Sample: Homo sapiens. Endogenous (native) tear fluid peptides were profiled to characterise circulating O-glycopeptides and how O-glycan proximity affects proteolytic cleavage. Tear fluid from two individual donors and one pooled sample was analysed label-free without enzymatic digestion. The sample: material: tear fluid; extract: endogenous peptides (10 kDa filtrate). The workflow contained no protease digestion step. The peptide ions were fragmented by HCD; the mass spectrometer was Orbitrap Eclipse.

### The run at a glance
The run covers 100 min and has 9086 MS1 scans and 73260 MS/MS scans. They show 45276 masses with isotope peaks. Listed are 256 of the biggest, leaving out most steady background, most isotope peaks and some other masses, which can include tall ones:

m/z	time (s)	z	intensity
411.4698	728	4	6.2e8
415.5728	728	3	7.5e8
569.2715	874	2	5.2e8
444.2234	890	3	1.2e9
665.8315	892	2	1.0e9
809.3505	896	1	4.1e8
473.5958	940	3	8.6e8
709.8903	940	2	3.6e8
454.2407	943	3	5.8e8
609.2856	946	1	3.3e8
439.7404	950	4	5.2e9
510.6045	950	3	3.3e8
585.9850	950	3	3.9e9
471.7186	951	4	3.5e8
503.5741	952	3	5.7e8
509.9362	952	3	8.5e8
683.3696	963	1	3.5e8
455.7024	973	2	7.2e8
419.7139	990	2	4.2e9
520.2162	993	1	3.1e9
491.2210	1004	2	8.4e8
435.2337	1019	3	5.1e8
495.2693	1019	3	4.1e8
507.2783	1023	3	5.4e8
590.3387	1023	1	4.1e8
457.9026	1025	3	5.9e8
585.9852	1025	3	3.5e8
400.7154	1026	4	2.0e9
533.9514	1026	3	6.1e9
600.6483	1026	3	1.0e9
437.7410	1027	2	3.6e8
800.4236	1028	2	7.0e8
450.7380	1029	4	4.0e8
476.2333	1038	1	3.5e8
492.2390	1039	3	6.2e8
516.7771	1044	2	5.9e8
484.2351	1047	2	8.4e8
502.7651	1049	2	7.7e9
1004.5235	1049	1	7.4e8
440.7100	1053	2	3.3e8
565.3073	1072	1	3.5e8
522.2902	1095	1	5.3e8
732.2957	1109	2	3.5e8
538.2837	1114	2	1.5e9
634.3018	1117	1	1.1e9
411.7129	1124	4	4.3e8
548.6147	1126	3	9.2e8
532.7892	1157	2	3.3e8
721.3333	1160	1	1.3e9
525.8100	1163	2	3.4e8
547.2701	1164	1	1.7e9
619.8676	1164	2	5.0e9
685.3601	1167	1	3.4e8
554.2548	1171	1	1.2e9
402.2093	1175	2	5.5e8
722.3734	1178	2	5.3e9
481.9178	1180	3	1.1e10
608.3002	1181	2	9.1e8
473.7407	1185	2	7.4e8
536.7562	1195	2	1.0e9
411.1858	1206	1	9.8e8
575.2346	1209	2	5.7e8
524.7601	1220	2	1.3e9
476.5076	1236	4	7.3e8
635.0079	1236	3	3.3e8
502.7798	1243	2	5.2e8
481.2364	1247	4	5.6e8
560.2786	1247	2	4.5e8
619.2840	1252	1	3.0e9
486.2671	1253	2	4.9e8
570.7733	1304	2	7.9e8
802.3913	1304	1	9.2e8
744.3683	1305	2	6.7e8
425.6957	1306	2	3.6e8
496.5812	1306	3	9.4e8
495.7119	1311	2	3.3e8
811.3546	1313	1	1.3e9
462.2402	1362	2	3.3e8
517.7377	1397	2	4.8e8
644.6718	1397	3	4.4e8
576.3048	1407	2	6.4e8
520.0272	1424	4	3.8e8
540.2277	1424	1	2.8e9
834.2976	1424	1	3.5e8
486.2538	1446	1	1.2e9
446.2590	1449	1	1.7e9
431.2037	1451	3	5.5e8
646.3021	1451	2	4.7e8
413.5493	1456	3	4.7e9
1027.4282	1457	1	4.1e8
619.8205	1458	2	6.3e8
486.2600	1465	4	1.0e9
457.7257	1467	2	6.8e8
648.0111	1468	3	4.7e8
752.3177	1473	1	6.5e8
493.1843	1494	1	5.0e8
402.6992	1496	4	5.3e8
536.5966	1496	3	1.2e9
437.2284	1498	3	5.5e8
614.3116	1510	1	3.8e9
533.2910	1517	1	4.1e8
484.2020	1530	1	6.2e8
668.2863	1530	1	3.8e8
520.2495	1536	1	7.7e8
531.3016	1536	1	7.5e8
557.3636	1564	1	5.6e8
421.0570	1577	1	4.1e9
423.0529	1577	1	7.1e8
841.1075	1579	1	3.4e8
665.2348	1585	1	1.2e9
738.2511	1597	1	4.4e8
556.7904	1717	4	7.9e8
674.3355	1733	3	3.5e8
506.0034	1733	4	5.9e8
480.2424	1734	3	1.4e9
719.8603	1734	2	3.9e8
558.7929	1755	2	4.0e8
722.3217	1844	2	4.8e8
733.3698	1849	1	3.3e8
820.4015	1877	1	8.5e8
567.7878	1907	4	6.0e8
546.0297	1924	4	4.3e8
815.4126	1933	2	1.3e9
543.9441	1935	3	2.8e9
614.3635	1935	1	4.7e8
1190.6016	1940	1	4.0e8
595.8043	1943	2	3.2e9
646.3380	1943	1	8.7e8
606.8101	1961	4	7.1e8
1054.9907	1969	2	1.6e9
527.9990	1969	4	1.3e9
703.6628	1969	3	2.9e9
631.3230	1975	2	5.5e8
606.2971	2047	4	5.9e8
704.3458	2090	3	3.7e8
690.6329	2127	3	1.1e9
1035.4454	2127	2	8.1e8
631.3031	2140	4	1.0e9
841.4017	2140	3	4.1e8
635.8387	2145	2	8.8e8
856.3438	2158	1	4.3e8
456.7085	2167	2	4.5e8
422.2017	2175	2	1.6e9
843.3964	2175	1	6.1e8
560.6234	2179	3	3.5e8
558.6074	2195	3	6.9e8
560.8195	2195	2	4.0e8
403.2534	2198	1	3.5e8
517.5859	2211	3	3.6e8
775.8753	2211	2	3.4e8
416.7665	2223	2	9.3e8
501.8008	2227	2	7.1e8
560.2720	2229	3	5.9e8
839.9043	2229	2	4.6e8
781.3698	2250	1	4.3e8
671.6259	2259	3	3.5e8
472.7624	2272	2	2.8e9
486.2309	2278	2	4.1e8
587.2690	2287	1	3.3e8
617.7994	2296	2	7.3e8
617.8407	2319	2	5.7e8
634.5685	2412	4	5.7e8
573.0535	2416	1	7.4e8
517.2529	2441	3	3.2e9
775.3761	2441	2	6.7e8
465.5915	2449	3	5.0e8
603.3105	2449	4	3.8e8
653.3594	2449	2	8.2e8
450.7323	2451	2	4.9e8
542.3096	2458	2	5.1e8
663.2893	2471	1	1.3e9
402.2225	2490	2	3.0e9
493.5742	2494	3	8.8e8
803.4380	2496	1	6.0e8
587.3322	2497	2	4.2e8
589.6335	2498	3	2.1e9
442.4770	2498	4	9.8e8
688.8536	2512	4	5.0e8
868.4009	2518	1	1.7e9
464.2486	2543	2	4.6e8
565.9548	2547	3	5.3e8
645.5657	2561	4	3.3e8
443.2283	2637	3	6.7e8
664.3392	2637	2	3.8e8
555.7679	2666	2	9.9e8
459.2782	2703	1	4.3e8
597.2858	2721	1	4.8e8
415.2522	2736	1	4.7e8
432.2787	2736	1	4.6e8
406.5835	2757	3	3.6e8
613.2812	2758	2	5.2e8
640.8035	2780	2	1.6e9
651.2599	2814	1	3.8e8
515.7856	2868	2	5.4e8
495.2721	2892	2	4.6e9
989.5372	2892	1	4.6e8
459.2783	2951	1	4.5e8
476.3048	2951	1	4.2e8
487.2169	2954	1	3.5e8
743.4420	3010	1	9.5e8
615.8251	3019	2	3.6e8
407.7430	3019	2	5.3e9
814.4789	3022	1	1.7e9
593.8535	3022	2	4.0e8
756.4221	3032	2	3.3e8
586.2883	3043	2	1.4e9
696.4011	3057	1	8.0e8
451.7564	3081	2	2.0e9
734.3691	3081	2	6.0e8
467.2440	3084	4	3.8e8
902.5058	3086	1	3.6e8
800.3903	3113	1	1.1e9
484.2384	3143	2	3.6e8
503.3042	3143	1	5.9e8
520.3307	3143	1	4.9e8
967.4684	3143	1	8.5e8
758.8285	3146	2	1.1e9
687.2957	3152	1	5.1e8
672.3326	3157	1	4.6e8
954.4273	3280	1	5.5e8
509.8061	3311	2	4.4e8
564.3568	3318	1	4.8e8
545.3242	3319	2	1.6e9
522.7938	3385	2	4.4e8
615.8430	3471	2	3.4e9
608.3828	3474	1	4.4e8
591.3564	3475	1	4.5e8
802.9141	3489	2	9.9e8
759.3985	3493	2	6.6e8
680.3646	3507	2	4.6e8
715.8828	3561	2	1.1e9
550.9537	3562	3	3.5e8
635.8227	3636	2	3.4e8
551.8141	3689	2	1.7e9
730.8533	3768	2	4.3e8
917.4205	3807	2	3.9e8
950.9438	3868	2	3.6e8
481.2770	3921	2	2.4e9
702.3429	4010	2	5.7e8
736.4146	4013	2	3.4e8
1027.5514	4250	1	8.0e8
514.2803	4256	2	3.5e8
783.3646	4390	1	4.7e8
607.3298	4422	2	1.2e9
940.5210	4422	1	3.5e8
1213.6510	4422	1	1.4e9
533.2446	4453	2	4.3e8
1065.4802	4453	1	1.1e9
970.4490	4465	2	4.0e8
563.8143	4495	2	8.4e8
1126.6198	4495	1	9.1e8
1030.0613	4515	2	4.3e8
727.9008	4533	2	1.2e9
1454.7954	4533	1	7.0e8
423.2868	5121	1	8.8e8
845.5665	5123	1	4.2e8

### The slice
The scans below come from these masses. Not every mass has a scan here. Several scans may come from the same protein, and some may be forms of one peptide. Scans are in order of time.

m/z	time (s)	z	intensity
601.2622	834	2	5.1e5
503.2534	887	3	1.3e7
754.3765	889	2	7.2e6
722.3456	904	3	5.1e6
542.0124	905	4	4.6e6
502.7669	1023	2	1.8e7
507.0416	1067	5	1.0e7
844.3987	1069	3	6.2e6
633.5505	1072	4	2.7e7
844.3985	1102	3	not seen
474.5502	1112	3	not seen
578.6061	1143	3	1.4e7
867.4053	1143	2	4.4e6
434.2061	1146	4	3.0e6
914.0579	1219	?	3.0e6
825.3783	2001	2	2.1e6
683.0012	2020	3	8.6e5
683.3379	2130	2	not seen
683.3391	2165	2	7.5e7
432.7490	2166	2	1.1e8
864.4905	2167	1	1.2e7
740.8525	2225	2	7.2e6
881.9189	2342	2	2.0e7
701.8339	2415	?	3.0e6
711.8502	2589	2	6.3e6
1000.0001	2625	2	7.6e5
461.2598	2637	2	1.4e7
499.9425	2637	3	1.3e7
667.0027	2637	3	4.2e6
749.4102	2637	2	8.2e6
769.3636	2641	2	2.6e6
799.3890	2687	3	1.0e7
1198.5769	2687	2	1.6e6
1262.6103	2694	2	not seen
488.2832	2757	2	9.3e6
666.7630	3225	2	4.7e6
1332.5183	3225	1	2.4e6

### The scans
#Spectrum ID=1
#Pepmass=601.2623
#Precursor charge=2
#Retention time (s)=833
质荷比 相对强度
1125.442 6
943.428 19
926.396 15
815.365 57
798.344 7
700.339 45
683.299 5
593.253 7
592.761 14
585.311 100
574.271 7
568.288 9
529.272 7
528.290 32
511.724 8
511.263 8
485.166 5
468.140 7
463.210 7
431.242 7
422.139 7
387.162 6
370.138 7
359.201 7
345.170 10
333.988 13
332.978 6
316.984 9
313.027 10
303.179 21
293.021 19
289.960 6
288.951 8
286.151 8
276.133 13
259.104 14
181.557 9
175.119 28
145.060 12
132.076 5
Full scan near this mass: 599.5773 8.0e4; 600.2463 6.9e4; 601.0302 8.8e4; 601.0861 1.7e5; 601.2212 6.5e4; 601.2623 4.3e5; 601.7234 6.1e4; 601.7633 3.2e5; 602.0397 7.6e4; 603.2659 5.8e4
Proposed sequence: SGNQDDGPQQR
Estimated probability: 99%
Annotated peaks: b2+ (145.060) | y1+ (175.119) | b3+ (259.104) | y2-NH3+ (286.151) | y2+ (303.179) | b4-NH3+ (370.138) | b4+ (387.162) | y3+ (431.242) | y8-H2O++ (463.210) | b5-NH3+ (485.166) | y4-NH3+ (511.263) | y4+ (528.290) | y5-NH3+ (568.288) | y5+ (585.311) | y6+ (700.339) | y7-NH3+ (798.344) | y7+ (815.365) | y8-NH3+ (926.396) | y8+ (943.428)

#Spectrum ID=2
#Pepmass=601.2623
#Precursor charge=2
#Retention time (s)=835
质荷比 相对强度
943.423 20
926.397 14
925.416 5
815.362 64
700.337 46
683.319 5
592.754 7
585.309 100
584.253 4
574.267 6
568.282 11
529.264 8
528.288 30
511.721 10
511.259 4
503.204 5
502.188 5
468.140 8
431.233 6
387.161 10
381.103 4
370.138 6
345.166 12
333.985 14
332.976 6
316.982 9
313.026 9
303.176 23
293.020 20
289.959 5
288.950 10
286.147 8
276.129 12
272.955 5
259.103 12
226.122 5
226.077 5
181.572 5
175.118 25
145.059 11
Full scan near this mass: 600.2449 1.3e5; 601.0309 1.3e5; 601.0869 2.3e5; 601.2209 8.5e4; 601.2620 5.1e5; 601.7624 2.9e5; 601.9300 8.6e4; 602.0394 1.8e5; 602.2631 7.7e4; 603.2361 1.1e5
The same precursor as scan 1 and at about the same time. The peaks in common include scan 1's y1+, y2+, y3+, y4+, y5+, y6+, y7+ and y8+.
Proposed sequence: SGNQDDGPQQR
Estimated probability: 99%
Annotated peaks: b2+ (145.059) | y1+ (175.118) | b3+ (259.103) | y2-NH3+ (286.147) | y2+ (303.176) | b4-NH3+ (370.138) | b4+ (387.161) | y3+ (431.233) | b5+ (502.188) | y4-NH3+ (511.259) | y4+ (528.288) | y5-NH3+ (568.282) | y5+ (585.309) | precursor-NH3++ (592.754) | y6+ (700.337) | y7+ (815.362) | y8-H2O+ (925.416) | y8-NH3+ (926.397) | y8+ (943.423)

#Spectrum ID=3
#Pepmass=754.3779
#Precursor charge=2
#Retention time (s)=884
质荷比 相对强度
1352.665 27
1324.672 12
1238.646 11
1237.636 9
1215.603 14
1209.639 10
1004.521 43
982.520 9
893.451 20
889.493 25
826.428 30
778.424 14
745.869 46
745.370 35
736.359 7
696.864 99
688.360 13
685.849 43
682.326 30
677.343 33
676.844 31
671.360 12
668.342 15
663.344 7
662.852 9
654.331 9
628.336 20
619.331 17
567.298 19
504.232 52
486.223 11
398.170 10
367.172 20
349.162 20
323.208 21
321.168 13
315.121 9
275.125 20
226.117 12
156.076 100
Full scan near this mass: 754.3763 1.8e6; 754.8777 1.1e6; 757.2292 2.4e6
Proposed sequence: DGPQQRPPKPGGHH
Estimated probability: 99%
Annotated peaks: y1+ (156.076) | internal PQ (226.117) | y2-H2O+ (275.125) | internal PPK (323.208) | internal PGGH (349.162) | b4+ (398.170) | y5+ (504.232) | a6+ (654.331) | y12++ (668.342) | b13++ (676.844) | b13++ iso1 (677.343) | b6+ (682.326) | y13-NH3++ (688.360) | y13++ (696.864) | precursor-H2O++ (745.370) | precursor-NH3++ (745.869) | y8+ (826.428) | y9+ (982.520) | b9+ (1004.521) | b12+ (1215.603) | y11+ (1238.646) | b13+ (1352.665)

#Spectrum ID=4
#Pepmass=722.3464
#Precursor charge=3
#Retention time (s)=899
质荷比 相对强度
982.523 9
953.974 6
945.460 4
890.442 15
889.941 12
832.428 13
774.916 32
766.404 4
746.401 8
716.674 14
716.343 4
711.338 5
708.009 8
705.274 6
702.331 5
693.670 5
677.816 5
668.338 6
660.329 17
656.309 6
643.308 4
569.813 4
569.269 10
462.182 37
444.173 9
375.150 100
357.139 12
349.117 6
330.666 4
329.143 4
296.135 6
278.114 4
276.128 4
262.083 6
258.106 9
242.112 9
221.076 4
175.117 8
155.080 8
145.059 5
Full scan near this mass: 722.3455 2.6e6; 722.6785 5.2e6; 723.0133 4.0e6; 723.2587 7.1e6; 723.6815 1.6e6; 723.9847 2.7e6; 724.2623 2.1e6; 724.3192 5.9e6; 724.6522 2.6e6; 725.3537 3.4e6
Proposed sequence: SGNQDDGPQQRPPKPGGHHR
Estimated probability: 99%
Annotated peaks: b2+ (145.059) | y1+ (175.117) | y6++ (330.666) | y10++ (569.813) | y6-NH3+ (643.308) | y6+ (660.329) | precursor-H2O+++ (716.343) | precursor-NH3+++ (716.674) | y13++ (746.401) | y14-NH3++ (766.404) | y14++ (774.916) | y15++ (832.428) | y16++ (889.941) | y16++ iso1 (890.442) | y17-NH3++ (945.460) | y17++ (953.974) | y9+ (982.523)

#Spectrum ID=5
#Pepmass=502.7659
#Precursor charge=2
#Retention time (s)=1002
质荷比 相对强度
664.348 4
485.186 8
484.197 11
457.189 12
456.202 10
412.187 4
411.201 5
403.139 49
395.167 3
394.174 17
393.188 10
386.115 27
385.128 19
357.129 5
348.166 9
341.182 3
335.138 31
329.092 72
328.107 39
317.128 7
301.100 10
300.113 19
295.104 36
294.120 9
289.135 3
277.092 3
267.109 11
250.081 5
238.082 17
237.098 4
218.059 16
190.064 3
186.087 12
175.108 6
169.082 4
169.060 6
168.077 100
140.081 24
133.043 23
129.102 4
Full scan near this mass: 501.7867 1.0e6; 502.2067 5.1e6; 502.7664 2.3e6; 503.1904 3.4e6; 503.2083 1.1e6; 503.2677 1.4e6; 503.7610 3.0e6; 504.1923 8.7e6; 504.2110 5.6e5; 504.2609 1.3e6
Proposed sequence: no peptide assigned

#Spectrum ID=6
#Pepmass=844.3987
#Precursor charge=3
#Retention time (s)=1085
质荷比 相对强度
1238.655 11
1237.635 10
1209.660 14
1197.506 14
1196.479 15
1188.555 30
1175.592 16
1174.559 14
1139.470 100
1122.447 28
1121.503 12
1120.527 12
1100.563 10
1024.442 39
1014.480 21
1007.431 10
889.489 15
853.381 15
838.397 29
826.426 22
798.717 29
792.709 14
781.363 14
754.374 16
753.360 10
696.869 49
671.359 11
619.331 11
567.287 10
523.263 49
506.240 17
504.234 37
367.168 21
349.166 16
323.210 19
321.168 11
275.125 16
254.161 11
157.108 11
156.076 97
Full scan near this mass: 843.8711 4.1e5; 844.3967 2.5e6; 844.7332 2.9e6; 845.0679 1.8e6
Compared with scan 3, the neutral mass is about 1023.43 Da heavier. Recurring here: scan 3's y1+, y5+, y8+, y11+ and y13++. Moved by the same mass, divided by the ion's charge: that scan's b13++ to 1188.555 (b23++ here).
Proposed sequence: RPPGDSGNQDDGPQQRPPKPGGHH
Estimated probability: 90%
Annotated peaks: y1+ (156.076) | b2+ (254.161) | y2-H2O+ (275.125) | internal PPK (323.210) | y5+ (504.234) | b5-NH3+ (506.240) | b5+ (523.263) | y13++ (696.869) | a8+ (753.360) | y14++ (754.374) | b8+ (781.363) | y8+ (826.426) | precursor-H2O+++ (838.397) | b16++ (853.381) | b10-NH3+ (1007.431) | b19++ (1014.480) | b10+ (1024.442) | b11-NH3+ (1122.447) | b11+ (1139.470) | b23++ (1188.555) | b12+ (1196.479) | y11+ (1238.655)

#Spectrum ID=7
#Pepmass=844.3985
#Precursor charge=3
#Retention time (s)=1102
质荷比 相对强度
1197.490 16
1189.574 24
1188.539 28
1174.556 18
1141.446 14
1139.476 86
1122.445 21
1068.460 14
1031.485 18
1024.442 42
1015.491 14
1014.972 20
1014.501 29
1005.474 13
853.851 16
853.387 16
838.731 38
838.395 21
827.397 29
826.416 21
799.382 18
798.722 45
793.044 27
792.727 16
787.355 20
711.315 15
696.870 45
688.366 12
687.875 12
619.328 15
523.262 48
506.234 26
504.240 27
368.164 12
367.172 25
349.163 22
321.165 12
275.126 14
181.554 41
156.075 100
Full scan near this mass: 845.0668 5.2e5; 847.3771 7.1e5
Same precursor as scan 6 and at about the same time. Shared peaks include scan 6's b10+, b11+, b16++, b19++, y1+, y5+, y8+ and y13++.
Proposed sequence: RPPGDSGNQDDGPQQRPPKPGGHH
Estimated probability: 90%
Annotated peaks: y1+ (156.075) | y2-H2O+ (275.126) | internal PGGH (349.163) | y5+ (504.240) | b5-NH3+ (506.234) | b5+ (523.262) | y13-NH3++ (688.366) | y13++ (696.870) | b14++ (711.315) | y8+ (826.416) | precursor-H2O+++ (838.395) | precursor-NH3+++ (838.731) | b16++ (853.387) | b19-H2O++ (1005.474) | b19++ (1014.501) | b10+ (1024.442) | b11-NH3+ (1122.445) | b11+ (1139.476)

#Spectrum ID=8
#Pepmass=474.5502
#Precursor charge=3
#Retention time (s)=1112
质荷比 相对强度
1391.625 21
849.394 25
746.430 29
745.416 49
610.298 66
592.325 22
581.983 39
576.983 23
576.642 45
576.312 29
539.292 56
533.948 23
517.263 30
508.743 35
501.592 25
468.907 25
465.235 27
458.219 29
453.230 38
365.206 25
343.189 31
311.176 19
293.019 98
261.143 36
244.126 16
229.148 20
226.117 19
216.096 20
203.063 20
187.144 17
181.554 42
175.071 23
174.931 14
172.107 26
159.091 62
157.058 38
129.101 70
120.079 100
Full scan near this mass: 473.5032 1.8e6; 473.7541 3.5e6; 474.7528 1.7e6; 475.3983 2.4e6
Proposed sequence: unassigned

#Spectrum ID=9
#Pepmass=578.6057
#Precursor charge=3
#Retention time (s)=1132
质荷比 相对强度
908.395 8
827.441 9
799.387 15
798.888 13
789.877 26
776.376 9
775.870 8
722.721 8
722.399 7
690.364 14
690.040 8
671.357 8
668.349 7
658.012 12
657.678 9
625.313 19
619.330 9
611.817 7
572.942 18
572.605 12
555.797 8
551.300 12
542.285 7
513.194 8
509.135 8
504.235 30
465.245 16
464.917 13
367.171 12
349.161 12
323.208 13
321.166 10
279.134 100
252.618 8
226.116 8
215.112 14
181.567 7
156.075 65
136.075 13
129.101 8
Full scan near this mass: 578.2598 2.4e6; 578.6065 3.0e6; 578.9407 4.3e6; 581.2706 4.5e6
Compared with scan 3, this peptide measures about 226.05 Da heavier. Shared peaks include that scan's y1+, y5+ and y12++. Moved by the same mass, divided by the ion's charge: scan 3's b6+ to 908.395 (b8+ here), b13++ to 789.877 (b15++ here).
Proposed sequence: (pyro)-QDDGPQQRPPKPGGHH
Estimated probability: 90%
Annotated peaks: y1+ (156.075) | y5++ (252.618) | internal PPK (323.208) | internal PGGH (349.161) | y5+ (504.235) | y10++ (555.797) | precursor-H2O+++ (572.605) | precursor-NH3+++ (572.942) | y12++ (668.349) | b15++ (789.877) | b8+ (908.395)

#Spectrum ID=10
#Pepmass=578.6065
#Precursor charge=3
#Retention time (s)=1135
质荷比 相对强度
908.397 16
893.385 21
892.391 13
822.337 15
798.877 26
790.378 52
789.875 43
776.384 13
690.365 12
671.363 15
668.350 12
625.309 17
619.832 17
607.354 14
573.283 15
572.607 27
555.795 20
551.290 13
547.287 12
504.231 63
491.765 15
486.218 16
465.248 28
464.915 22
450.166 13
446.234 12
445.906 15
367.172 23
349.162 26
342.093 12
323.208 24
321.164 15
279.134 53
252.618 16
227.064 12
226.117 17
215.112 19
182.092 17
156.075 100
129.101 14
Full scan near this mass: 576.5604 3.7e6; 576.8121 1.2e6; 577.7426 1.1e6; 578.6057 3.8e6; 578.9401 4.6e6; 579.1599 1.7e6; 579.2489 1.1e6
Same precursor as scan 9 and at about the same time. The peaks in common include scan 9's b8+, b15++, y1+, y5+, y5++, y10++ and y12++.
Proposed sequence: (pyro)-QDDGPQQRPPKPGGHH
Estimated probability: 99%
Annotated peaks: y1+ (156.075) | internal PQ (226.117) | b2+ (227.064) | y5++ (252.618) | internal PPK (323.208) | b3+ (342.093) | internal PGGH (349.162) | y13+++ (464.915) | y13+++ iso1 (465.248) | y9++ (491.765) | y5+ (504.231) | y10-NH3++ (547.287) | y10++ (555.795) | precursor-H2O+++ (572.607) | y11++ (619.832) | y12++ (668.350) | b15++ (789.875) | b15++ iso1 (790.378) | b8+ (908.397)

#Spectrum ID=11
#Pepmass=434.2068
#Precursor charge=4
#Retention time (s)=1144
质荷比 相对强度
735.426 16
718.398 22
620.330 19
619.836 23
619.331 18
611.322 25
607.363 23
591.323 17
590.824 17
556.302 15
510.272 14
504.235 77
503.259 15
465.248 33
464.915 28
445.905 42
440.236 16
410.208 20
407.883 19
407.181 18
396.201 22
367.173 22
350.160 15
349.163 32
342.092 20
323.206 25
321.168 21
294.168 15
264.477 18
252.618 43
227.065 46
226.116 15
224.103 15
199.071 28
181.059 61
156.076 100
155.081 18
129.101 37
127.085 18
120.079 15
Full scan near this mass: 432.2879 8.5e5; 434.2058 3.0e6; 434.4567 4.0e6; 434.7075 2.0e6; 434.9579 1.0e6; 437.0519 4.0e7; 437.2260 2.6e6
The same neutral mass as scan 10, at another charge and at about the same time. The peaks in common include scan 10's b2+, b3+, y1+, y5+, y5++, y11++ and y13+++.
Proposed sequence: (pyro)-QDDGPQQRPPKPGGHH
Estimated probability: 99%
Annotated peaks: internal GP (155.081) | y1+ (156.076) | a2+ (199.071) | b2+ (227.065) | y5++ (252.618) | internal PPK (323.206) | b3+ (342.092) | internal PGGH (349.163) | y3+ (350.160) | y4+ (407.181) | y12+++ (445.905) | y13+++ (464.915) | y13+++ iso1 (465.248) | y14+++ (503.259) | y5+ (504.235) | y11-NH3++ (611.322) | y11++ (619.836)

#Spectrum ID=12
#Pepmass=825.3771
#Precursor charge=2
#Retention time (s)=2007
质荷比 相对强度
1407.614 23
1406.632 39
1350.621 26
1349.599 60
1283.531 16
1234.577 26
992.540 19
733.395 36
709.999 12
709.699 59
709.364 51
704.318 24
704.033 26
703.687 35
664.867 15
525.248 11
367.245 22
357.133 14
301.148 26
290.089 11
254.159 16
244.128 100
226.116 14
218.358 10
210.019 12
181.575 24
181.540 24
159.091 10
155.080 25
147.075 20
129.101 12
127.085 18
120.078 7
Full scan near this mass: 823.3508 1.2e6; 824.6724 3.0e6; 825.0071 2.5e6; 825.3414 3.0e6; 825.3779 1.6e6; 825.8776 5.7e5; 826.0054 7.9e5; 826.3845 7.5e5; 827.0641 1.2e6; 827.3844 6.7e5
Proposed sequence: LPRPPGDSGNQDDGPQ
Estimated probability: 90%
Annotated peaks: internal PG-CO (127.085) | y1+ (147.075) | internal PG (155.080) | y2-H2O+ (226.116) | y2+ (244.128) | internal PR (254.159) | y3+ (301.148) | b3+ (367.245) | b7+ (733.395) | b12+ (1234.577) | y13+ (1283.531) | b13+ (1349.599) | b14+ (1406.632)

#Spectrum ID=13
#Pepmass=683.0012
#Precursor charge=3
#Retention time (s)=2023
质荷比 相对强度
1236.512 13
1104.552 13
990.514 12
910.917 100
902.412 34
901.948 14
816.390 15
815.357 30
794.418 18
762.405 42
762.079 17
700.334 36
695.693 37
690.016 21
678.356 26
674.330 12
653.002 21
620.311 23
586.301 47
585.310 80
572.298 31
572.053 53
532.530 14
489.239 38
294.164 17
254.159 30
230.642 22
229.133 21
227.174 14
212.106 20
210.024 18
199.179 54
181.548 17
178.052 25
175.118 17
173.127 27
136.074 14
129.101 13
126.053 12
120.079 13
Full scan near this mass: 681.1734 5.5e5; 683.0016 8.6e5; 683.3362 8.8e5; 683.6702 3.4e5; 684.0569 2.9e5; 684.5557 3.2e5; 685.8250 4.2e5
Compared with scan 1, the neutral mass is about 845.47 Da heavier. Recurring here: scan 1's y1+, y5+, y6+ and y7+.
Proposed sequence: LLPRPPGDSGNQDDGPQQR
Estimated probability: 90%
Annotated peaks: y1+ (175.118) | a2+ (199.179) | b2+ (227.174) | y5+ (585.310) | internal PRPPGD (620.311) | b13++ (674.330) | y6+ (700.334) | y7+ (815.357) | y17-NH3++ (902.412) | y17++ (910.917)

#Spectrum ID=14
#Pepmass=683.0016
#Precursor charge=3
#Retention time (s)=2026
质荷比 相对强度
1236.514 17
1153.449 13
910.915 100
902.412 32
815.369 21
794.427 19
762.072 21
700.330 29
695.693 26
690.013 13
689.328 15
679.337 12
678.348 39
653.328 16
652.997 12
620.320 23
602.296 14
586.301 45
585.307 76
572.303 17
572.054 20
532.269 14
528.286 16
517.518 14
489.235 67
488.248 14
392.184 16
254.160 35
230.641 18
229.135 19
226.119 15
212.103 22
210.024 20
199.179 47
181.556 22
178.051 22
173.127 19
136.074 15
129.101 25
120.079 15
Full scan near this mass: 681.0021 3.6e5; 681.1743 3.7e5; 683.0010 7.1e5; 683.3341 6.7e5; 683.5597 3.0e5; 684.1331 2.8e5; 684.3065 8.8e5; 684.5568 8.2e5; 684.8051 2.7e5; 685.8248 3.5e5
The same precursor as scan 13 and at about the same time. Shared peaks include that scan's y5+, y6+, y7+ and y17++.
Proposed sequence: LLPRPPGDSGNQDDGPQQR
Estimated probability: 90%
Annotated peaks: a2+ (199.179) | y4+ (528.286) | y5+ (585.307) | y6+ (700.330) | y7+ (815.369) | y17-NH3++ (902.412) | y17++ (910.915)

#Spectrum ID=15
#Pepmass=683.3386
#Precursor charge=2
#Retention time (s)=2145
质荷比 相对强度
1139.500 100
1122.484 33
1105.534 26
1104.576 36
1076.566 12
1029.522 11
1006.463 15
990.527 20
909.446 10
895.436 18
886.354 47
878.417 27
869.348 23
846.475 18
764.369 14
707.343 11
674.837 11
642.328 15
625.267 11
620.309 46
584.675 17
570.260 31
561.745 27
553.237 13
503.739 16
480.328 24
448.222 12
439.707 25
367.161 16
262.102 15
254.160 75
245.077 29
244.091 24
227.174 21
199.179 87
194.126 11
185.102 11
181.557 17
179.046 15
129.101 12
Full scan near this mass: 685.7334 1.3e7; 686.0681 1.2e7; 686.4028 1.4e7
Proposed sequence: LLPRPPGDSGNQD
Estimated probability: 90%
Annotated peaks: a2+ (199.179) | b2+ (227.174) | y2-H2O+ (244.091) | y2-NH3+ (245.077) | internal PR (254.160) | y2+ (262.102) | internal PPGD (367.161) | b4+ (480.328) | y11-NH3++ (561.745) | y11++ (570.260) | internal PRPPGD (620.309) | b8+ (846.475) | y9+ (886.354) | b10+ (990.527) | b11+ (1104.576) | y11-NH3+ (1122.484) | y11+ (1139.500)

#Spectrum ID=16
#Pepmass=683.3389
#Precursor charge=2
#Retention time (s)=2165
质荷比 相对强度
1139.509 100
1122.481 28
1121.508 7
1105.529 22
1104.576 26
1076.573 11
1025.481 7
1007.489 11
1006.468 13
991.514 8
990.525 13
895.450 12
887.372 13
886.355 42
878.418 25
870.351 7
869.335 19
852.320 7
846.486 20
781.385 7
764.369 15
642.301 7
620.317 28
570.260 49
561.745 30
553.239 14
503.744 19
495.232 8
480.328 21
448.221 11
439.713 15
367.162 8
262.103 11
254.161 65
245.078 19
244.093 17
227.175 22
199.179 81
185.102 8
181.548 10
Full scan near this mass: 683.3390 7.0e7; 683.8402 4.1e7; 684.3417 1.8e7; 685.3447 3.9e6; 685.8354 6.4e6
The same precursor as scan 15 and at about the same time. Recurring here: scan 15's b4+, b8+, b10+, b11+, y2+, y9+, y11+ and y11++.
Proposed sequence: LLPRPPGDSGNQD
Estimated probability: 90%
Annotated peaks: a2+ (199.179) | b2+ (227.175) | y2-H2O+ (244.093) | y2-NH3+ (245.078) | internal PR (254.161) | y2+ (262.103) | internal PPGD (367.162) | b4+ (480.328) | y11-NH3++ (561.745) | y11++ (570.260) | internal PRPPGD (620.317) | b8+ (846.486) | y9-NH3+ (869.335) | y9+ (886.355) | b10+ (990.525) | b11+ (1104.576) | y11-H2O+ (1121.508) | y11-NH3+ (1122.481) | y11+ (1139.509)

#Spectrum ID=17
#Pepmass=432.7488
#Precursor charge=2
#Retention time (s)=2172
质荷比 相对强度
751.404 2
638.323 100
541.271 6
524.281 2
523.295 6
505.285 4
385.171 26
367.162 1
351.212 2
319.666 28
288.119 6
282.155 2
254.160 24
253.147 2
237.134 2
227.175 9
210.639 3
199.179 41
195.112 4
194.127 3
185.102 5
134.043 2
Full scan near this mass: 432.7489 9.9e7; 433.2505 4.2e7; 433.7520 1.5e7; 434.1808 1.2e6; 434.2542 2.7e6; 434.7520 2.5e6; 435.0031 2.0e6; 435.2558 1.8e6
Against scan 15, the neutral mass is about 501.18 Da lighter. Recurring here: that scan's b2+. Shifted by that mass, divided by the ion's charge: that scan's y9+ to 385.171 (y4+ here), y11+ to 638.323 (y6+ here), y11++ to 319.666 (y6++ here).
Proposed sequence: LLPRPPGD
Estimated probability: 99%
Annotated peaks: y1+ (134.043) | internal PP (195.112) | a2+ (199.179) | b2+ (227.175) | internal PR (254.160) | y3+ (288.119) | y6++ (319.666) | internal PRP (351.212) | y4-H2O+ (367.162) | y4+ (385.171) | internal PRPPG (505.285) | y5+ (541.271) | y6+ (638.323) | y7+ (751.404)

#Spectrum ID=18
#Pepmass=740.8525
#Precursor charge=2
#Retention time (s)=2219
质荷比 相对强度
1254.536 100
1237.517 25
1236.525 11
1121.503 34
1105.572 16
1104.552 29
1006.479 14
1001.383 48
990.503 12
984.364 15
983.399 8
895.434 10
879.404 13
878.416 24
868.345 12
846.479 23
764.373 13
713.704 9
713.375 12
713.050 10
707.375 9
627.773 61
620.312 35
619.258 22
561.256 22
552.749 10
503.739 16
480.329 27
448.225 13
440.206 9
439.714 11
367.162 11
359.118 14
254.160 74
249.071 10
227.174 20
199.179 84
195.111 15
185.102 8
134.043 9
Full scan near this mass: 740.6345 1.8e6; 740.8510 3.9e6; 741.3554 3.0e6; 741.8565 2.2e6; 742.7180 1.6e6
Relative to scan 16, this peptide measures about 115.03 Da heavier. The peaks in common include scan 16's b2+, b4+ and b8+. Moved by the same mass, divided by the ion's charge: that scan's y9+ to 1001.383 (y10+ here), y11+ to 1254.536 (y12+ here), y11++ to 627.773 (y12++ here).
Proposed sequence: LLPRPPGDSGNQDD
Estimated probability: 90%
Annotated peaks: y1+ (134.043) | internal PP (195.111) | a2+ (199.179) | b2+ (227.174) | y2+ (249.071) | internal PR (254.160) | y3-H2O+ (359.118) | internal PPGD (367.162) | b4+ (480.329) | y12-NH3++ (619.258) | internal PRPPGD (620.312) | y12++ (627.773) | b8+ (846.479) | y10-NH3+ (984.364) | y10+ (1001.383) | y12-H2O+ (1236.525) | y12-NH3+ (1237.517) | y12+ (1254.536)

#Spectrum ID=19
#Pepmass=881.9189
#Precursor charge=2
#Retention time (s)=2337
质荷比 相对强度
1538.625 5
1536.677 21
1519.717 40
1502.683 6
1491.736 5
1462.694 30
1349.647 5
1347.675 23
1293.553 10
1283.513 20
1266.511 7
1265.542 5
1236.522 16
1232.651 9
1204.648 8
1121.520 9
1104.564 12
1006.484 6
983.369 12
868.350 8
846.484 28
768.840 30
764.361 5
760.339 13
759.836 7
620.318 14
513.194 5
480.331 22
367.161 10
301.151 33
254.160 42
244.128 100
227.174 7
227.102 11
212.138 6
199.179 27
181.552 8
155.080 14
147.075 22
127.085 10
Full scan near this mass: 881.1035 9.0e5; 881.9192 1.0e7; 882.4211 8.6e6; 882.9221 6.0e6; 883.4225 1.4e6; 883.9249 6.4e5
Relative to scan 12, this peptide measures about 113.08 Da heavier. Recurring here: scan 12's y1+, y2+, y3+ and y13+. Moved by the same mass: that scan's b3+ to 480.331 (b4+ here), b7+ to 846.484 (b8+ here), b12+ to 1347.675 (b13+ here), b13+ to 1462.694 (b14+ here), b14+ to 1519.717 (b15+ here).
Proposed sequence: LLPRPPGDSGNQDDGPQ
Estimated probability: 99%
Annotated peaks: internal PG-CO (127.085) | y1+ (147.075) | internal PG (155.080) | a2+ (199.179) | y2-NH3+ (227.102) | b2+ (227.174) | y2+ (244.128) | internal PR (254.160) | y3+ (301.151) | internal PPGD (367.161) | b4+ (480.331) | y5-H2O+ (513.194) | internal PRPPGD (620.318) | y15-H2O++ (759.836) | y15-H2O++ iso1 (760.339) | y15++ (768.840) | b8+ (846.484) | b11+ (1104.564) | a12+ (1204.648) | b12+ (1232.651) | y13-NH3+ (1266.511) | y13+ (1283.513) | b13+ (1347.675) | b14+ (1462.694) | b15-NH3+ (1502.683) | b15+ (1519.717) | y15+ (1536.677)

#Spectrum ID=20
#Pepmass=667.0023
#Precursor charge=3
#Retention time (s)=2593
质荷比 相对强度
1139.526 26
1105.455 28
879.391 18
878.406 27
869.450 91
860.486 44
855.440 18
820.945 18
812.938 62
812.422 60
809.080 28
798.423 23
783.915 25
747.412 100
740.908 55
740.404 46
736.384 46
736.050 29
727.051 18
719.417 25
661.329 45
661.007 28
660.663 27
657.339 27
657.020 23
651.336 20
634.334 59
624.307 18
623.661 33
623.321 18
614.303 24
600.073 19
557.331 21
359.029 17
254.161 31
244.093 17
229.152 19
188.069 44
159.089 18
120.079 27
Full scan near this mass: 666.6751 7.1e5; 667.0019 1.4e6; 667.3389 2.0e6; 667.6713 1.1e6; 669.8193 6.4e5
Proposed sequence: RPPPEGLLPRPPGDSGNQD
Estimated probability: 99%
Annotated peaks: y2-H2O+ (244.093) | b2+ (254.161) | b10++ (557.331) | b6+ (634.334) | precursor-H2O+++ (661.007) | precursor-NH3+++ (661.329) | a7+ (719.417) | b14++ (740.404) | b14++ iso1 (740.908) | b7+ (747.412) | b15++ (783.915) | b16++ (812.422) | b8+ (860.486) | b17++ (869.450) | y11+ (1139.526)

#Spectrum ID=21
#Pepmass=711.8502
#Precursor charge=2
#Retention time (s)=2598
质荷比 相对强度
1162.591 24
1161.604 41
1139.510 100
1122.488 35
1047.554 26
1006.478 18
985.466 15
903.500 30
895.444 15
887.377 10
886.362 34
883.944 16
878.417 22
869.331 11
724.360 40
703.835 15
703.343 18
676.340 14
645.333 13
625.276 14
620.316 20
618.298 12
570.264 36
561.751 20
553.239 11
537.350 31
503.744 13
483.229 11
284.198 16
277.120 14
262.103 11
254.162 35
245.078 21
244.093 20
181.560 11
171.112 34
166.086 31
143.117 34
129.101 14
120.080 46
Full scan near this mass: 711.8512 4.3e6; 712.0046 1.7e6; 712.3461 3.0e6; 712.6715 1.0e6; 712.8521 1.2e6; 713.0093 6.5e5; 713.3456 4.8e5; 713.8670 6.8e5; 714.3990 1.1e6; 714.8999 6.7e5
Against scan 16, this peptide measures about 57.02 Da heavier. The peaks in common include that scan's y2+, y9+, y11+ and y11++. Shifted by that mass: scan 16's b2+ to 284.198 (b3+ here), b4+ to 537.350 (b5+ here), b8+ to 903.500 (b9+ here), b10+ to 1047.554 (b11+ here), b11+ to 1161.604 (b12+ here).
Proposed sequence: GLLPRPPGDSGNQD
Estimated probability: 99%
Annotated peaks: a2+ (143.117) | b2+ (171.112) | y2-H2O+ (244.093) | y2-NH3+ (245.078) | internal PR (254.162) | y2+ (262.103) | b3+ (284.198) | b5+ (537.350) | y11-NH3++ (561.751) | y11++ (570.264) | y12-NH3++ (618.298) | internal PRPPGD (620.316) | b13++ (645.333) | precursor-NH3++ (703.343) | y9-NH3+ (869.331) | y9+ (886.362) | b9+ (903.500) | b11+ (1047.554) | y11-NH3+ (1122.488) | y11+ (1139.510) | b12+ (1161.604)

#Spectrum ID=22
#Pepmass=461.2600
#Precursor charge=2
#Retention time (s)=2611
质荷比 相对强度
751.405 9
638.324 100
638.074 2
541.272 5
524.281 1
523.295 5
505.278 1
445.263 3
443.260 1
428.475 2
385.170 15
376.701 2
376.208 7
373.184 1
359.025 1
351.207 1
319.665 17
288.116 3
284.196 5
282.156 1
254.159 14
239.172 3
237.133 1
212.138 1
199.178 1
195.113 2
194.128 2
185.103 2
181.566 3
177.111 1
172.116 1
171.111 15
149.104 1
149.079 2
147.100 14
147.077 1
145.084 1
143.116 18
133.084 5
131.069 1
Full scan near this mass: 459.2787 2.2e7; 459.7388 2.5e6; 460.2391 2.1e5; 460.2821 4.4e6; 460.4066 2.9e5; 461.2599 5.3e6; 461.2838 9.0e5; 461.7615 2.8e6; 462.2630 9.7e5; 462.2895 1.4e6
Relative to scan 17, this peptide measures about 57.02 Da heavier. Recurring here: that scan's y3+, y4+, y5+, y6+, y6++ and y7+. Moved by the same mass: scan 17's b2+ to 284.196 (b3+ here).
Proposed sequence: GLLPRPPGD
Estimated probability: 99%
Annotated peaks: a2+ (143.116) | b2+ (171.111) | internal PP (195.113) | internal PR (254.159) | b3+ (284.196) | y3+ (288.116) | y6++ (319.665) | y7++ (376.208) | y4+ (385.170) | y5+ (541.272) | y6+ (638.324) | y7+ (751.405)

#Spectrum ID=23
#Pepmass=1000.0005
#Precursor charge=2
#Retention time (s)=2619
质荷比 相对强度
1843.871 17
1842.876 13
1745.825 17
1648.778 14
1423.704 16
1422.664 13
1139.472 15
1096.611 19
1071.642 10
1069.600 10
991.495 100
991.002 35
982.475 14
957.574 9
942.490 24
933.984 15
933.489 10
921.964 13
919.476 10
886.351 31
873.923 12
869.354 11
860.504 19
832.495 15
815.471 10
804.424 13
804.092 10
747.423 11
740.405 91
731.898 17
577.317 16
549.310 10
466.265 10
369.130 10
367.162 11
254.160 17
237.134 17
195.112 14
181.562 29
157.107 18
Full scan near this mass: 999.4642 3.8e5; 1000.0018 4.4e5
Same neutral mass as scan 20, in a different charge state and at about the same time. The peaks in common include scan 20's b2+, b7+, b8+ and b14++.
Proposed sequence: RPPPEGLLPRPPGDSGNQD
Estimated probability: 99%
Annotated peaks: internal PP (195.112) | b2-NH3+ (237.134) | b2+ (254.160) | internal PPGD (367.162) | a5+ (549.310) | b5+ (577.317) | b14-NH3++ (731.898) | b14++ (740.405) | b7+ (747.423) | b8+ (860.504) | y9+ (886.351) | y18++ (921.964) | b18++ (933.489) | b18++ iso1 (933.984) | precursor-H2O++ (991.002) | precursor-NH3++ (991.495) | b10-NH3+ (1096.611) | y16+ (1648.778) | y17+ (1745.825) | y18+ (1842.876) | y18+ iso1 (1843.871)

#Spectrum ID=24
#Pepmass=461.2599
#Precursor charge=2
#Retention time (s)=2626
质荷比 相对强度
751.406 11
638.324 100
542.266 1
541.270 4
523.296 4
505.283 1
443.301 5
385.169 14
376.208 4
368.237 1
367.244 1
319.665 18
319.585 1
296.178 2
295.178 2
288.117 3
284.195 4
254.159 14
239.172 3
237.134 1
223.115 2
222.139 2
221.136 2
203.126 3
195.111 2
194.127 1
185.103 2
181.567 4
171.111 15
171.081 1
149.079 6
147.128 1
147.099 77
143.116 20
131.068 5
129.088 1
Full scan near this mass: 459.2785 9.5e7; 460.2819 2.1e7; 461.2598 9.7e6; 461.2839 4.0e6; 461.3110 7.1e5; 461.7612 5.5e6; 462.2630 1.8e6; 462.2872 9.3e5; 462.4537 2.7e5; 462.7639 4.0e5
Same precursor as scan 22 and at about the same time. Shared peaks include scan 22's b3+, y3+, y4+, y5+, y6+, y6++, y7+ and y7++.
Proposed sequence: GLLPRPPGD
Estimated probability: 99%
Annotated peaks: a2+ (143.116) | b2+ (171.111) | internal PP (195.111) | internal PR (254.159) | b3+ (284.195) | y3+ (288.117) | y6++ (319.665) | internal LPR (367.244) | y7++ (376.208) | y4+ (385.169) | internal PRPPG (505.283) | y5+ (541.270) | y6+ (638.324) | y7+ (751.406)

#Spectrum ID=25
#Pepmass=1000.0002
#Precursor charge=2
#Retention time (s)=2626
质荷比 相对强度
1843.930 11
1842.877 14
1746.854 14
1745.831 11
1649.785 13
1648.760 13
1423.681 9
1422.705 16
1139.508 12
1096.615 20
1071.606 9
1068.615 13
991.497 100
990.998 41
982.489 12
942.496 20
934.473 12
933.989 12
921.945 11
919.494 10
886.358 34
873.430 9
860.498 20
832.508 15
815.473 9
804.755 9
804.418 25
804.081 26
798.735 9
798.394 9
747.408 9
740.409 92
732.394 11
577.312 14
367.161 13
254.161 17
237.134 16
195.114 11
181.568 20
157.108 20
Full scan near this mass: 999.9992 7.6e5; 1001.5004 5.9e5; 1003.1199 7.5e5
Same precursor as scan 23 and at about the same time. The peaks in common include that scan's b7+, b8+, b14++, y9+, y16+, y17+, y18+ and y18++.
Proposed sequence: RPPPEGLLPRPPGDSGNQD
Estimated probability: 90%
Annotated peaks: internal PP (195.114) | b2-NH3+ (237.134) | b2+ (254.161) | internal PPGD (367.161) | b5+ (577.312) | b14++ (740.409) | b7+ (747.408) | a8+ (832.508) | b8+ (860.498) | y17++ (873.430) | y9+ (886.358) | y18++ (921.945) | precursor-H2O++ (990.998) | precursor-NH3++ (991.497) | b10-NH3+ (1096.615) | y11+ (1139.508) | y14+ (1422.705) | y16+ (1648.760) | y17+ (1745.831) | y18+ (1842.877)

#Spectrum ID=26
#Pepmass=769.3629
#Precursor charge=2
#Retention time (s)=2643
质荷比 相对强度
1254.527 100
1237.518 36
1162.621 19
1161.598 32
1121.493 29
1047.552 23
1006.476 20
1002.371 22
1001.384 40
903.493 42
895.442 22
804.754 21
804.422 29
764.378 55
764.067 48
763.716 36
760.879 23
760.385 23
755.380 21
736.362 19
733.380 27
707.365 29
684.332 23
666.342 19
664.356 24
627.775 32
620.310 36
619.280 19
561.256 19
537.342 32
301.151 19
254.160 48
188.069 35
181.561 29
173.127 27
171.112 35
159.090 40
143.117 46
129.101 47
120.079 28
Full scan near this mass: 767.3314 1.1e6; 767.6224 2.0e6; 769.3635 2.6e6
Compared with scan 18, the neutral mass is about 57.02 Da heavier. Recurring here: that scan's y10+, y12+ and y12++. Moved by the same mass: scan 18's b4+ to 537.342 (b5+ here), b8+ to 903.493 (b9+ here).
Proposed sequence: GLLPRPPGDSGNQDD
Estimated probability: 90%
Annotated peaks: a2+ (143.117) | b2+ (171.112) | b5+ (537.342) | internal PRPPGD (620.310) | y12++ (627.775) | b9+ (903.493) | y10+ (1001.384) | b11+ (1047.552) | b12+ (1161.598) | y12-NH3+ (1237.518) | y12+ (1254.527)

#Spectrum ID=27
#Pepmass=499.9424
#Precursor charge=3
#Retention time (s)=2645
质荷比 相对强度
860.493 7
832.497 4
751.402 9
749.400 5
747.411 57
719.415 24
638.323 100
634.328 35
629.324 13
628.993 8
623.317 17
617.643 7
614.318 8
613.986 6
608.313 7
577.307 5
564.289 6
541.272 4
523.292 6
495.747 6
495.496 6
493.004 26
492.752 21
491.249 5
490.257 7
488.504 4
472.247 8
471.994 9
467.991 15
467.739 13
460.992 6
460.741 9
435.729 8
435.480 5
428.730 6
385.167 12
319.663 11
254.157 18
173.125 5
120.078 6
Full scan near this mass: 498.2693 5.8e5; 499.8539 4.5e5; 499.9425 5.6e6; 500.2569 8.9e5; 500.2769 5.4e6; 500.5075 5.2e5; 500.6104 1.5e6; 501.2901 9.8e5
Relative to scan 20, the neutral mass is about 501.18 Da lighter. Shared peaks include that scan's b2+, b6+, b7+ and b8+.
Proposed sequence: RPPPEGLLPRPPGD
Estimated probability: 99%
Annotated peaks: b2+ (254.157) | y6++ (319.663) | y4+ (385.167) | y5+ (541.272) | b5+ (577.307) | y12-NH3++ (614.318) | b6+ (634.328) | y6+ (638.323) | a7+ (719.415) | b7+ (747.411) | y7+ (751.402) | a8+ (832.497) | b8+ (860.493)

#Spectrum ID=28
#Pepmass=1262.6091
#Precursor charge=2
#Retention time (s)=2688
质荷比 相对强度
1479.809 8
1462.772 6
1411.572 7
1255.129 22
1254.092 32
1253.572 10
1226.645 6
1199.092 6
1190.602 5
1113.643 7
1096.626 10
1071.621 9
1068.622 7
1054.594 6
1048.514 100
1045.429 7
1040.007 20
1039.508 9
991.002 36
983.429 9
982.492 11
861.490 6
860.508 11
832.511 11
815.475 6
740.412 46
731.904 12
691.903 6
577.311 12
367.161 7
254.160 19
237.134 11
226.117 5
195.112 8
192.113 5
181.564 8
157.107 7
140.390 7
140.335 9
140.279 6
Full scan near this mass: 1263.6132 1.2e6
Compared with scan 23, this peptide measures about 525.22 Da heavier. The peaks in common include scan 23's b2+, b5+, b8+ and b14++. Moved by the same mass: that scan's y9+ to 1411.572 (y14+ here).
Proposed sequence: RPPPEGLLPRPPGDSGNQDDGPQQ
Estimated probability: 90%
Annotated peaks: internal PP (195.112) | internal PQ (226.117) | b2-NH3+ (237.134) | b2+ (254.160) | internal PPGD (367.161) | b5+ (577.311) | b14-NH3++ (731.904) | b14++ (740.412) | a8+ (832.511) | b8+ (860.508) | b19-NH3++ (982.492) | b19++ (991.002) | b20-H2O++ (1039.508) | b20-NH3++ (1040.007) | y10+ (1045.429) | b20++ (1048.514) | b10-NH3+ (1096.626) | b10+ (1113.643) | precursor-NH3++ (1254.092) | y14+ (1411.572) | b14-NH3+ (1462.772) | b14+ (1479.809)

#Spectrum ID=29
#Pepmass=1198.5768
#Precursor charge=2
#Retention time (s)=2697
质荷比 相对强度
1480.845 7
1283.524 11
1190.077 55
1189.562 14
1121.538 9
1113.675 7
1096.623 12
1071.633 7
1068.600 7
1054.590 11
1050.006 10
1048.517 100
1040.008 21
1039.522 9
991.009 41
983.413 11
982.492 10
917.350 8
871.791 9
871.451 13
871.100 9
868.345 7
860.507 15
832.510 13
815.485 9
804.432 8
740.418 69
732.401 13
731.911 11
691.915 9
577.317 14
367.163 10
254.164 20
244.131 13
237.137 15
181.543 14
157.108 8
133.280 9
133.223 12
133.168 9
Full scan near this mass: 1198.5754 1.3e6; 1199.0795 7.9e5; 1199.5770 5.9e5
Relative to scan 28, the neutral mass is about 128.06 Da lighter. Shared peaks include scan 28's b2+, b5+, b8+, b14++, b19++ and b20++. Moved by the same mass: that scan's y14+ to 1283.524 (y13+ here).
Proposed sequence: RPPPEGLLPRPPGDSGNQDDGPQ
Estimated probability: 90%
Annotated peaks: b2-NH3+ (237.137) | y2+ (244.131) | b2+ (254.164) | internal PPGD (367.163) | b5+ (577.317) | b14-NH3++ (731.911) | b14++ (740.418) | a8+ (832.510) | b8+ (860.507) | b19-NH3++ (982.492) | b19++ (991.009) | b20-H2O++ (1039.522) | b20-NH3++ (1040.008) | b20++ (1048.517) | b10-NH3+ (1096.623) | b10+ (1113.675) | precursor-NH3++ (1190.077) | y13+ (1283.524)

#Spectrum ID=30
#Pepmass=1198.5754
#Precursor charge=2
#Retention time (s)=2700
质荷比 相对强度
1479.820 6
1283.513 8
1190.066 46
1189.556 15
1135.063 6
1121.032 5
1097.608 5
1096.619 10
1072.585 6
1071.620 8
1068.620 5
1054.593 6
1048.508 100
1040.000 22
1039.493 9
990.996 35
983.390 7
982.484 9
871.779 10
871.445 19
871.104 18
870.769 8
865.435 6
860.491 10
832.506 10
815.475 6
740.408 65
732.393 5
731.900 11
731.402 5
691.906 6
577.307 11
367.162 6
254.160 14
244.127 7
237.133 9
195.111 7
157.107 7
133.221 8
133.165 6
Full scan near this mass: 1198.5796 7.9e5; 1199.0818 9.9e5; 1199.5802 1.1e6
The same precursor as scan 29 and at about the same time. Recurring here: scan 29's b2+, b5+, b8+, b14++, b19++, b20++, y2+ and y13+.
Proposed sequence: RPPPEGLLPRPPGDSGNQDDGPQ
Estimated probability: 90%
Annotated peaks: internal PP (195.111) | b2-NH3+ (237.133) | y2+ (244.127) | b2+ (254.160) | internal PPGD (367.162) | b5+ (577.307) | b14-H2O++ (731.402) | b14-NH3++ (731.900) | b14++ (740.408) | a8+ (832.506) | b8+ (860.491) | b19-NH3++ (982.484) | b19++ (990.996) | b20-H2O++ (1039.493) | b20-NH3++ (1040.000) | b20++ (1048.508) | b10-NH3+ (1096.619) | precursor-H2O++ (1189.556) | precursor-NH3++ (1190.066) | y13+ (1283.513) | b14+ (1479.820)

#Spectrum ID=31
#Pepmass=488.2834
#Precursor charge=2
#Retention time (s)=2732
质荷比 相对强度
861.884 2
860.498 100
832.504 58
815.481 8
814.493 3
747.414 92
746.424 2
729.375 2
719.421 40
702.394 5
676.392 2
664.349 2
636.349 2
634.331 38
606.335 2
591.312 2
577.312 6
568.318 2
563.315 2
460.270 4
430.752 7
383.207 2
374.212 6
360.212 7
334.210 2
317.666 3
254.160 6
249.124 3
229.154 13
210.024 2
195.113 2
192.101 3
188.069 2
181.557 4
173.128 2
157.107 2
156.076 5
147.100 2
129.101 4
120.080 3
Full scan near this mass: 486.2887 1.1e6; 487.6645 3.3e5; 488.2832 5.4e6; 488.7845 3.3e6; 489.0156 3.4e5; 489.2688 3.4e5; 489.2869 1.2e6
Against scan 27, the neutral mass is about 522.25 Da lighter. Shared peaks include that scan's b2+, b5+, b6+, b7+ and b8+. Shifted by that mass: that scan's y7+ to 229.154 (y2+ here).
Proposed sequence: RPPPEGLLP
Estimated probability: 95%
Annotated peaks: internal PP (195.113) | y2+ (229.154) | b2+ (254.160) | b6++ (317.666) | b7++ (374.212) | b8++ (430.752) | b5+ (577.312) | internal PPPEGL (591.312) | a6+ (606.335) | b6+ (634.331) | a7+ (719.421) | b7+ (747.414) | a8+ (832.504) | b8+ (860.498)

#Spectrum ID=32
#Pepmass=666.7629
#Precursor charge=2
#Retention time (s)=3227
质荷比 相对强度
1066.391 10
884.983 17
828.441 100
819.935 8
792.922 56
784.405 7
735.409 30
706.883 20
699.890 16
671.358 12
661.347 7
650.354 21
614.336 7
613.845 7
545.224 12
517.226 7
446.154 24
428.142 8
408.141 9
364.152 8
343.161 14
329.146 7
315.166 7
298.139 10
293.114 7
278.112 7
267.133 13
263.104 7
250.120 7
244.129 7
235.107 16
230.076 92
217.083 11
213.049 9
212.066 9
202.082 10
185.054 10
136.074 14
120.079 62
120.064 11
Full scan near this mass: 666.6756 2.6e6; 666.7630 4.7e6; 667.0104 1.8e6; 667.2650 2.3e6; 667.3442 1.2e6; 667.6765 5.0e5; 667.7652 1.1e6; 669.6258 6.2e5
Proposed sequence: TDNDVNYEDFT
Estimated probability: 95%
Annotated peaks: y1+ (120.064) | immonium F (120.079) | immonium Y (136.074) | b2+ (217.083) | y2+ (267.133) | internal NDV (329.146) | y3-H2O+ (364.152) | internal YED (408.141) | b4-H2O+ (428.142) | b4+ (446.154) | a5+ (517.226) | b5+ (545.224) | b9+ (1066.391)

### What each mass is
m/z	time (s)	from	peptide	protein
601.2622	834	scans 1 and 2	SGNQDDGPQQR	PRR4
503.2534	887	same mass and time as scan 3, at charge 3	DGPQQRPPKPGGHH	PRR4
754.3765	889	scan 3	DGPQQRPPKPGGHH	PRR4
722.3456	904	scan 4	SGNQDDGPQQRPPKPGGHHR	PRR4
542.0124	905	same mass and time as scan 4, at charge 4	SGNQDDGPQQRPPKPGGHHR	PRR4
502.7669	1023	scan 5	no label	-
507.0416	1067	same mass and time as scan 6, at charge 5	RPPGDSGNQDDGPQQRPPKPGGHH	PRR4
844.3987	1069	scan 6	RPPGDSGNQDDGPQQRPPKPGGHH	PRR4
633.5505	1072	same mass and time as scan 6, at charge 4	RPPGDSGNQDDGPQQRPPKPGGHH	PRR4
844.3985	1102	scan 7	RPPGDSGNQDDGPQQRPPKPGGHH	PRR4
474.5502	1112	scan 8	no label	-
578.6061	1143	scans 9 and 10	(pyro)-QDDGPQQRPPKPGGHH	PRR4
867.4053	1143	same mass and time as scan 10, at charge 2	(pyro)-QDDGPQQRPPKPGGHH	PRR4
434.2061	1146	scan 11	(pyro)-QDDGPQQRPPKPGGHH	PRR4
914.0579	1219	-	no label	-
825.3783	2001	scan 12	LPRPPGDSGNQDDGPQ	PRR4
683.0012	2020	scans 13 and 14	LLPRPPGDSGNQDDGPQQR	PRR4
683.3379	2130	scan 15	LLPRPPGDSGNQD	PRR4
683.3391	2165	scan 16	LLPRPPGDSGNQD	PRR4
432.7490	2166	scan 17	LLPRPPGD	PRR4
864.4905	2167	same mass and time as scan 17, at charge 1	LLPRPPGD	PRR4
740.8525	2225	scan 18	LLPRPPGDSGNQDD	PRR4
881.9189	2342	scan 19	LLPRPPGDSGNQDDGPQ	PRR4
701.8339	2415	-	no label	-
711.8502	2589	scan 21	GLLPRPPGDSGNQD	PRR4
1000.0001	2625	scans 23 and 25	RPPPEGLLPRPPGDSGNQD	PRR4
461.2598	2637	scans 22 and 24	GLLPRPPGD	PRR4
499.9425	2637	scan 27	RPPPEGLLPRPPGD	PRR4
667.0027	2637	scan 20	RPPPEGLLPRPPGDSGNQD	PRR4
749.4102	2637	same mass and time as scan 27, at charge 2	RPPPEGLLPRPPGD	PRR4
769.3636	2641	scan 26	GLLPRPPGDSGNQDD	PRR4
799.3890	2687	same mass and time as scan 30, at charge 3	RPPPEGLLPRPPGDSGNQDDGPQ	PRR4
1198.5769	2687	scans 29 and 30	RPPPEGLLPRPPGDSGNQDDGPQ	PRR4
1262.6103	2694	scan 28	RPPPEGLLPRPPGDSGNQDDGPQQ	PRR4
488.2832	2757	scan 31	RPPPEGLLP	PRR4
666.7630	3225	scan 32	TDNDVNYEDFT	PRR4
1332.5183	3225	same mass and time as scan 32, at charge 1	TDNDVNYEDFT	PRR4

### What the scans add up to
- Scans 1, 2, 3, 4, 6, 7, 9, 10, 11, 12, 13, 14, 15, 16, 17, 18, 19, 20, 21, 22, 23, 24, 25, 26, 27, 28, 29, 30, 31 and 32: 20 peptides of Proline-rich protein 4 (PRR4, Q16378). These scans cover residues 19-29 and 48-81 of its 134 residues.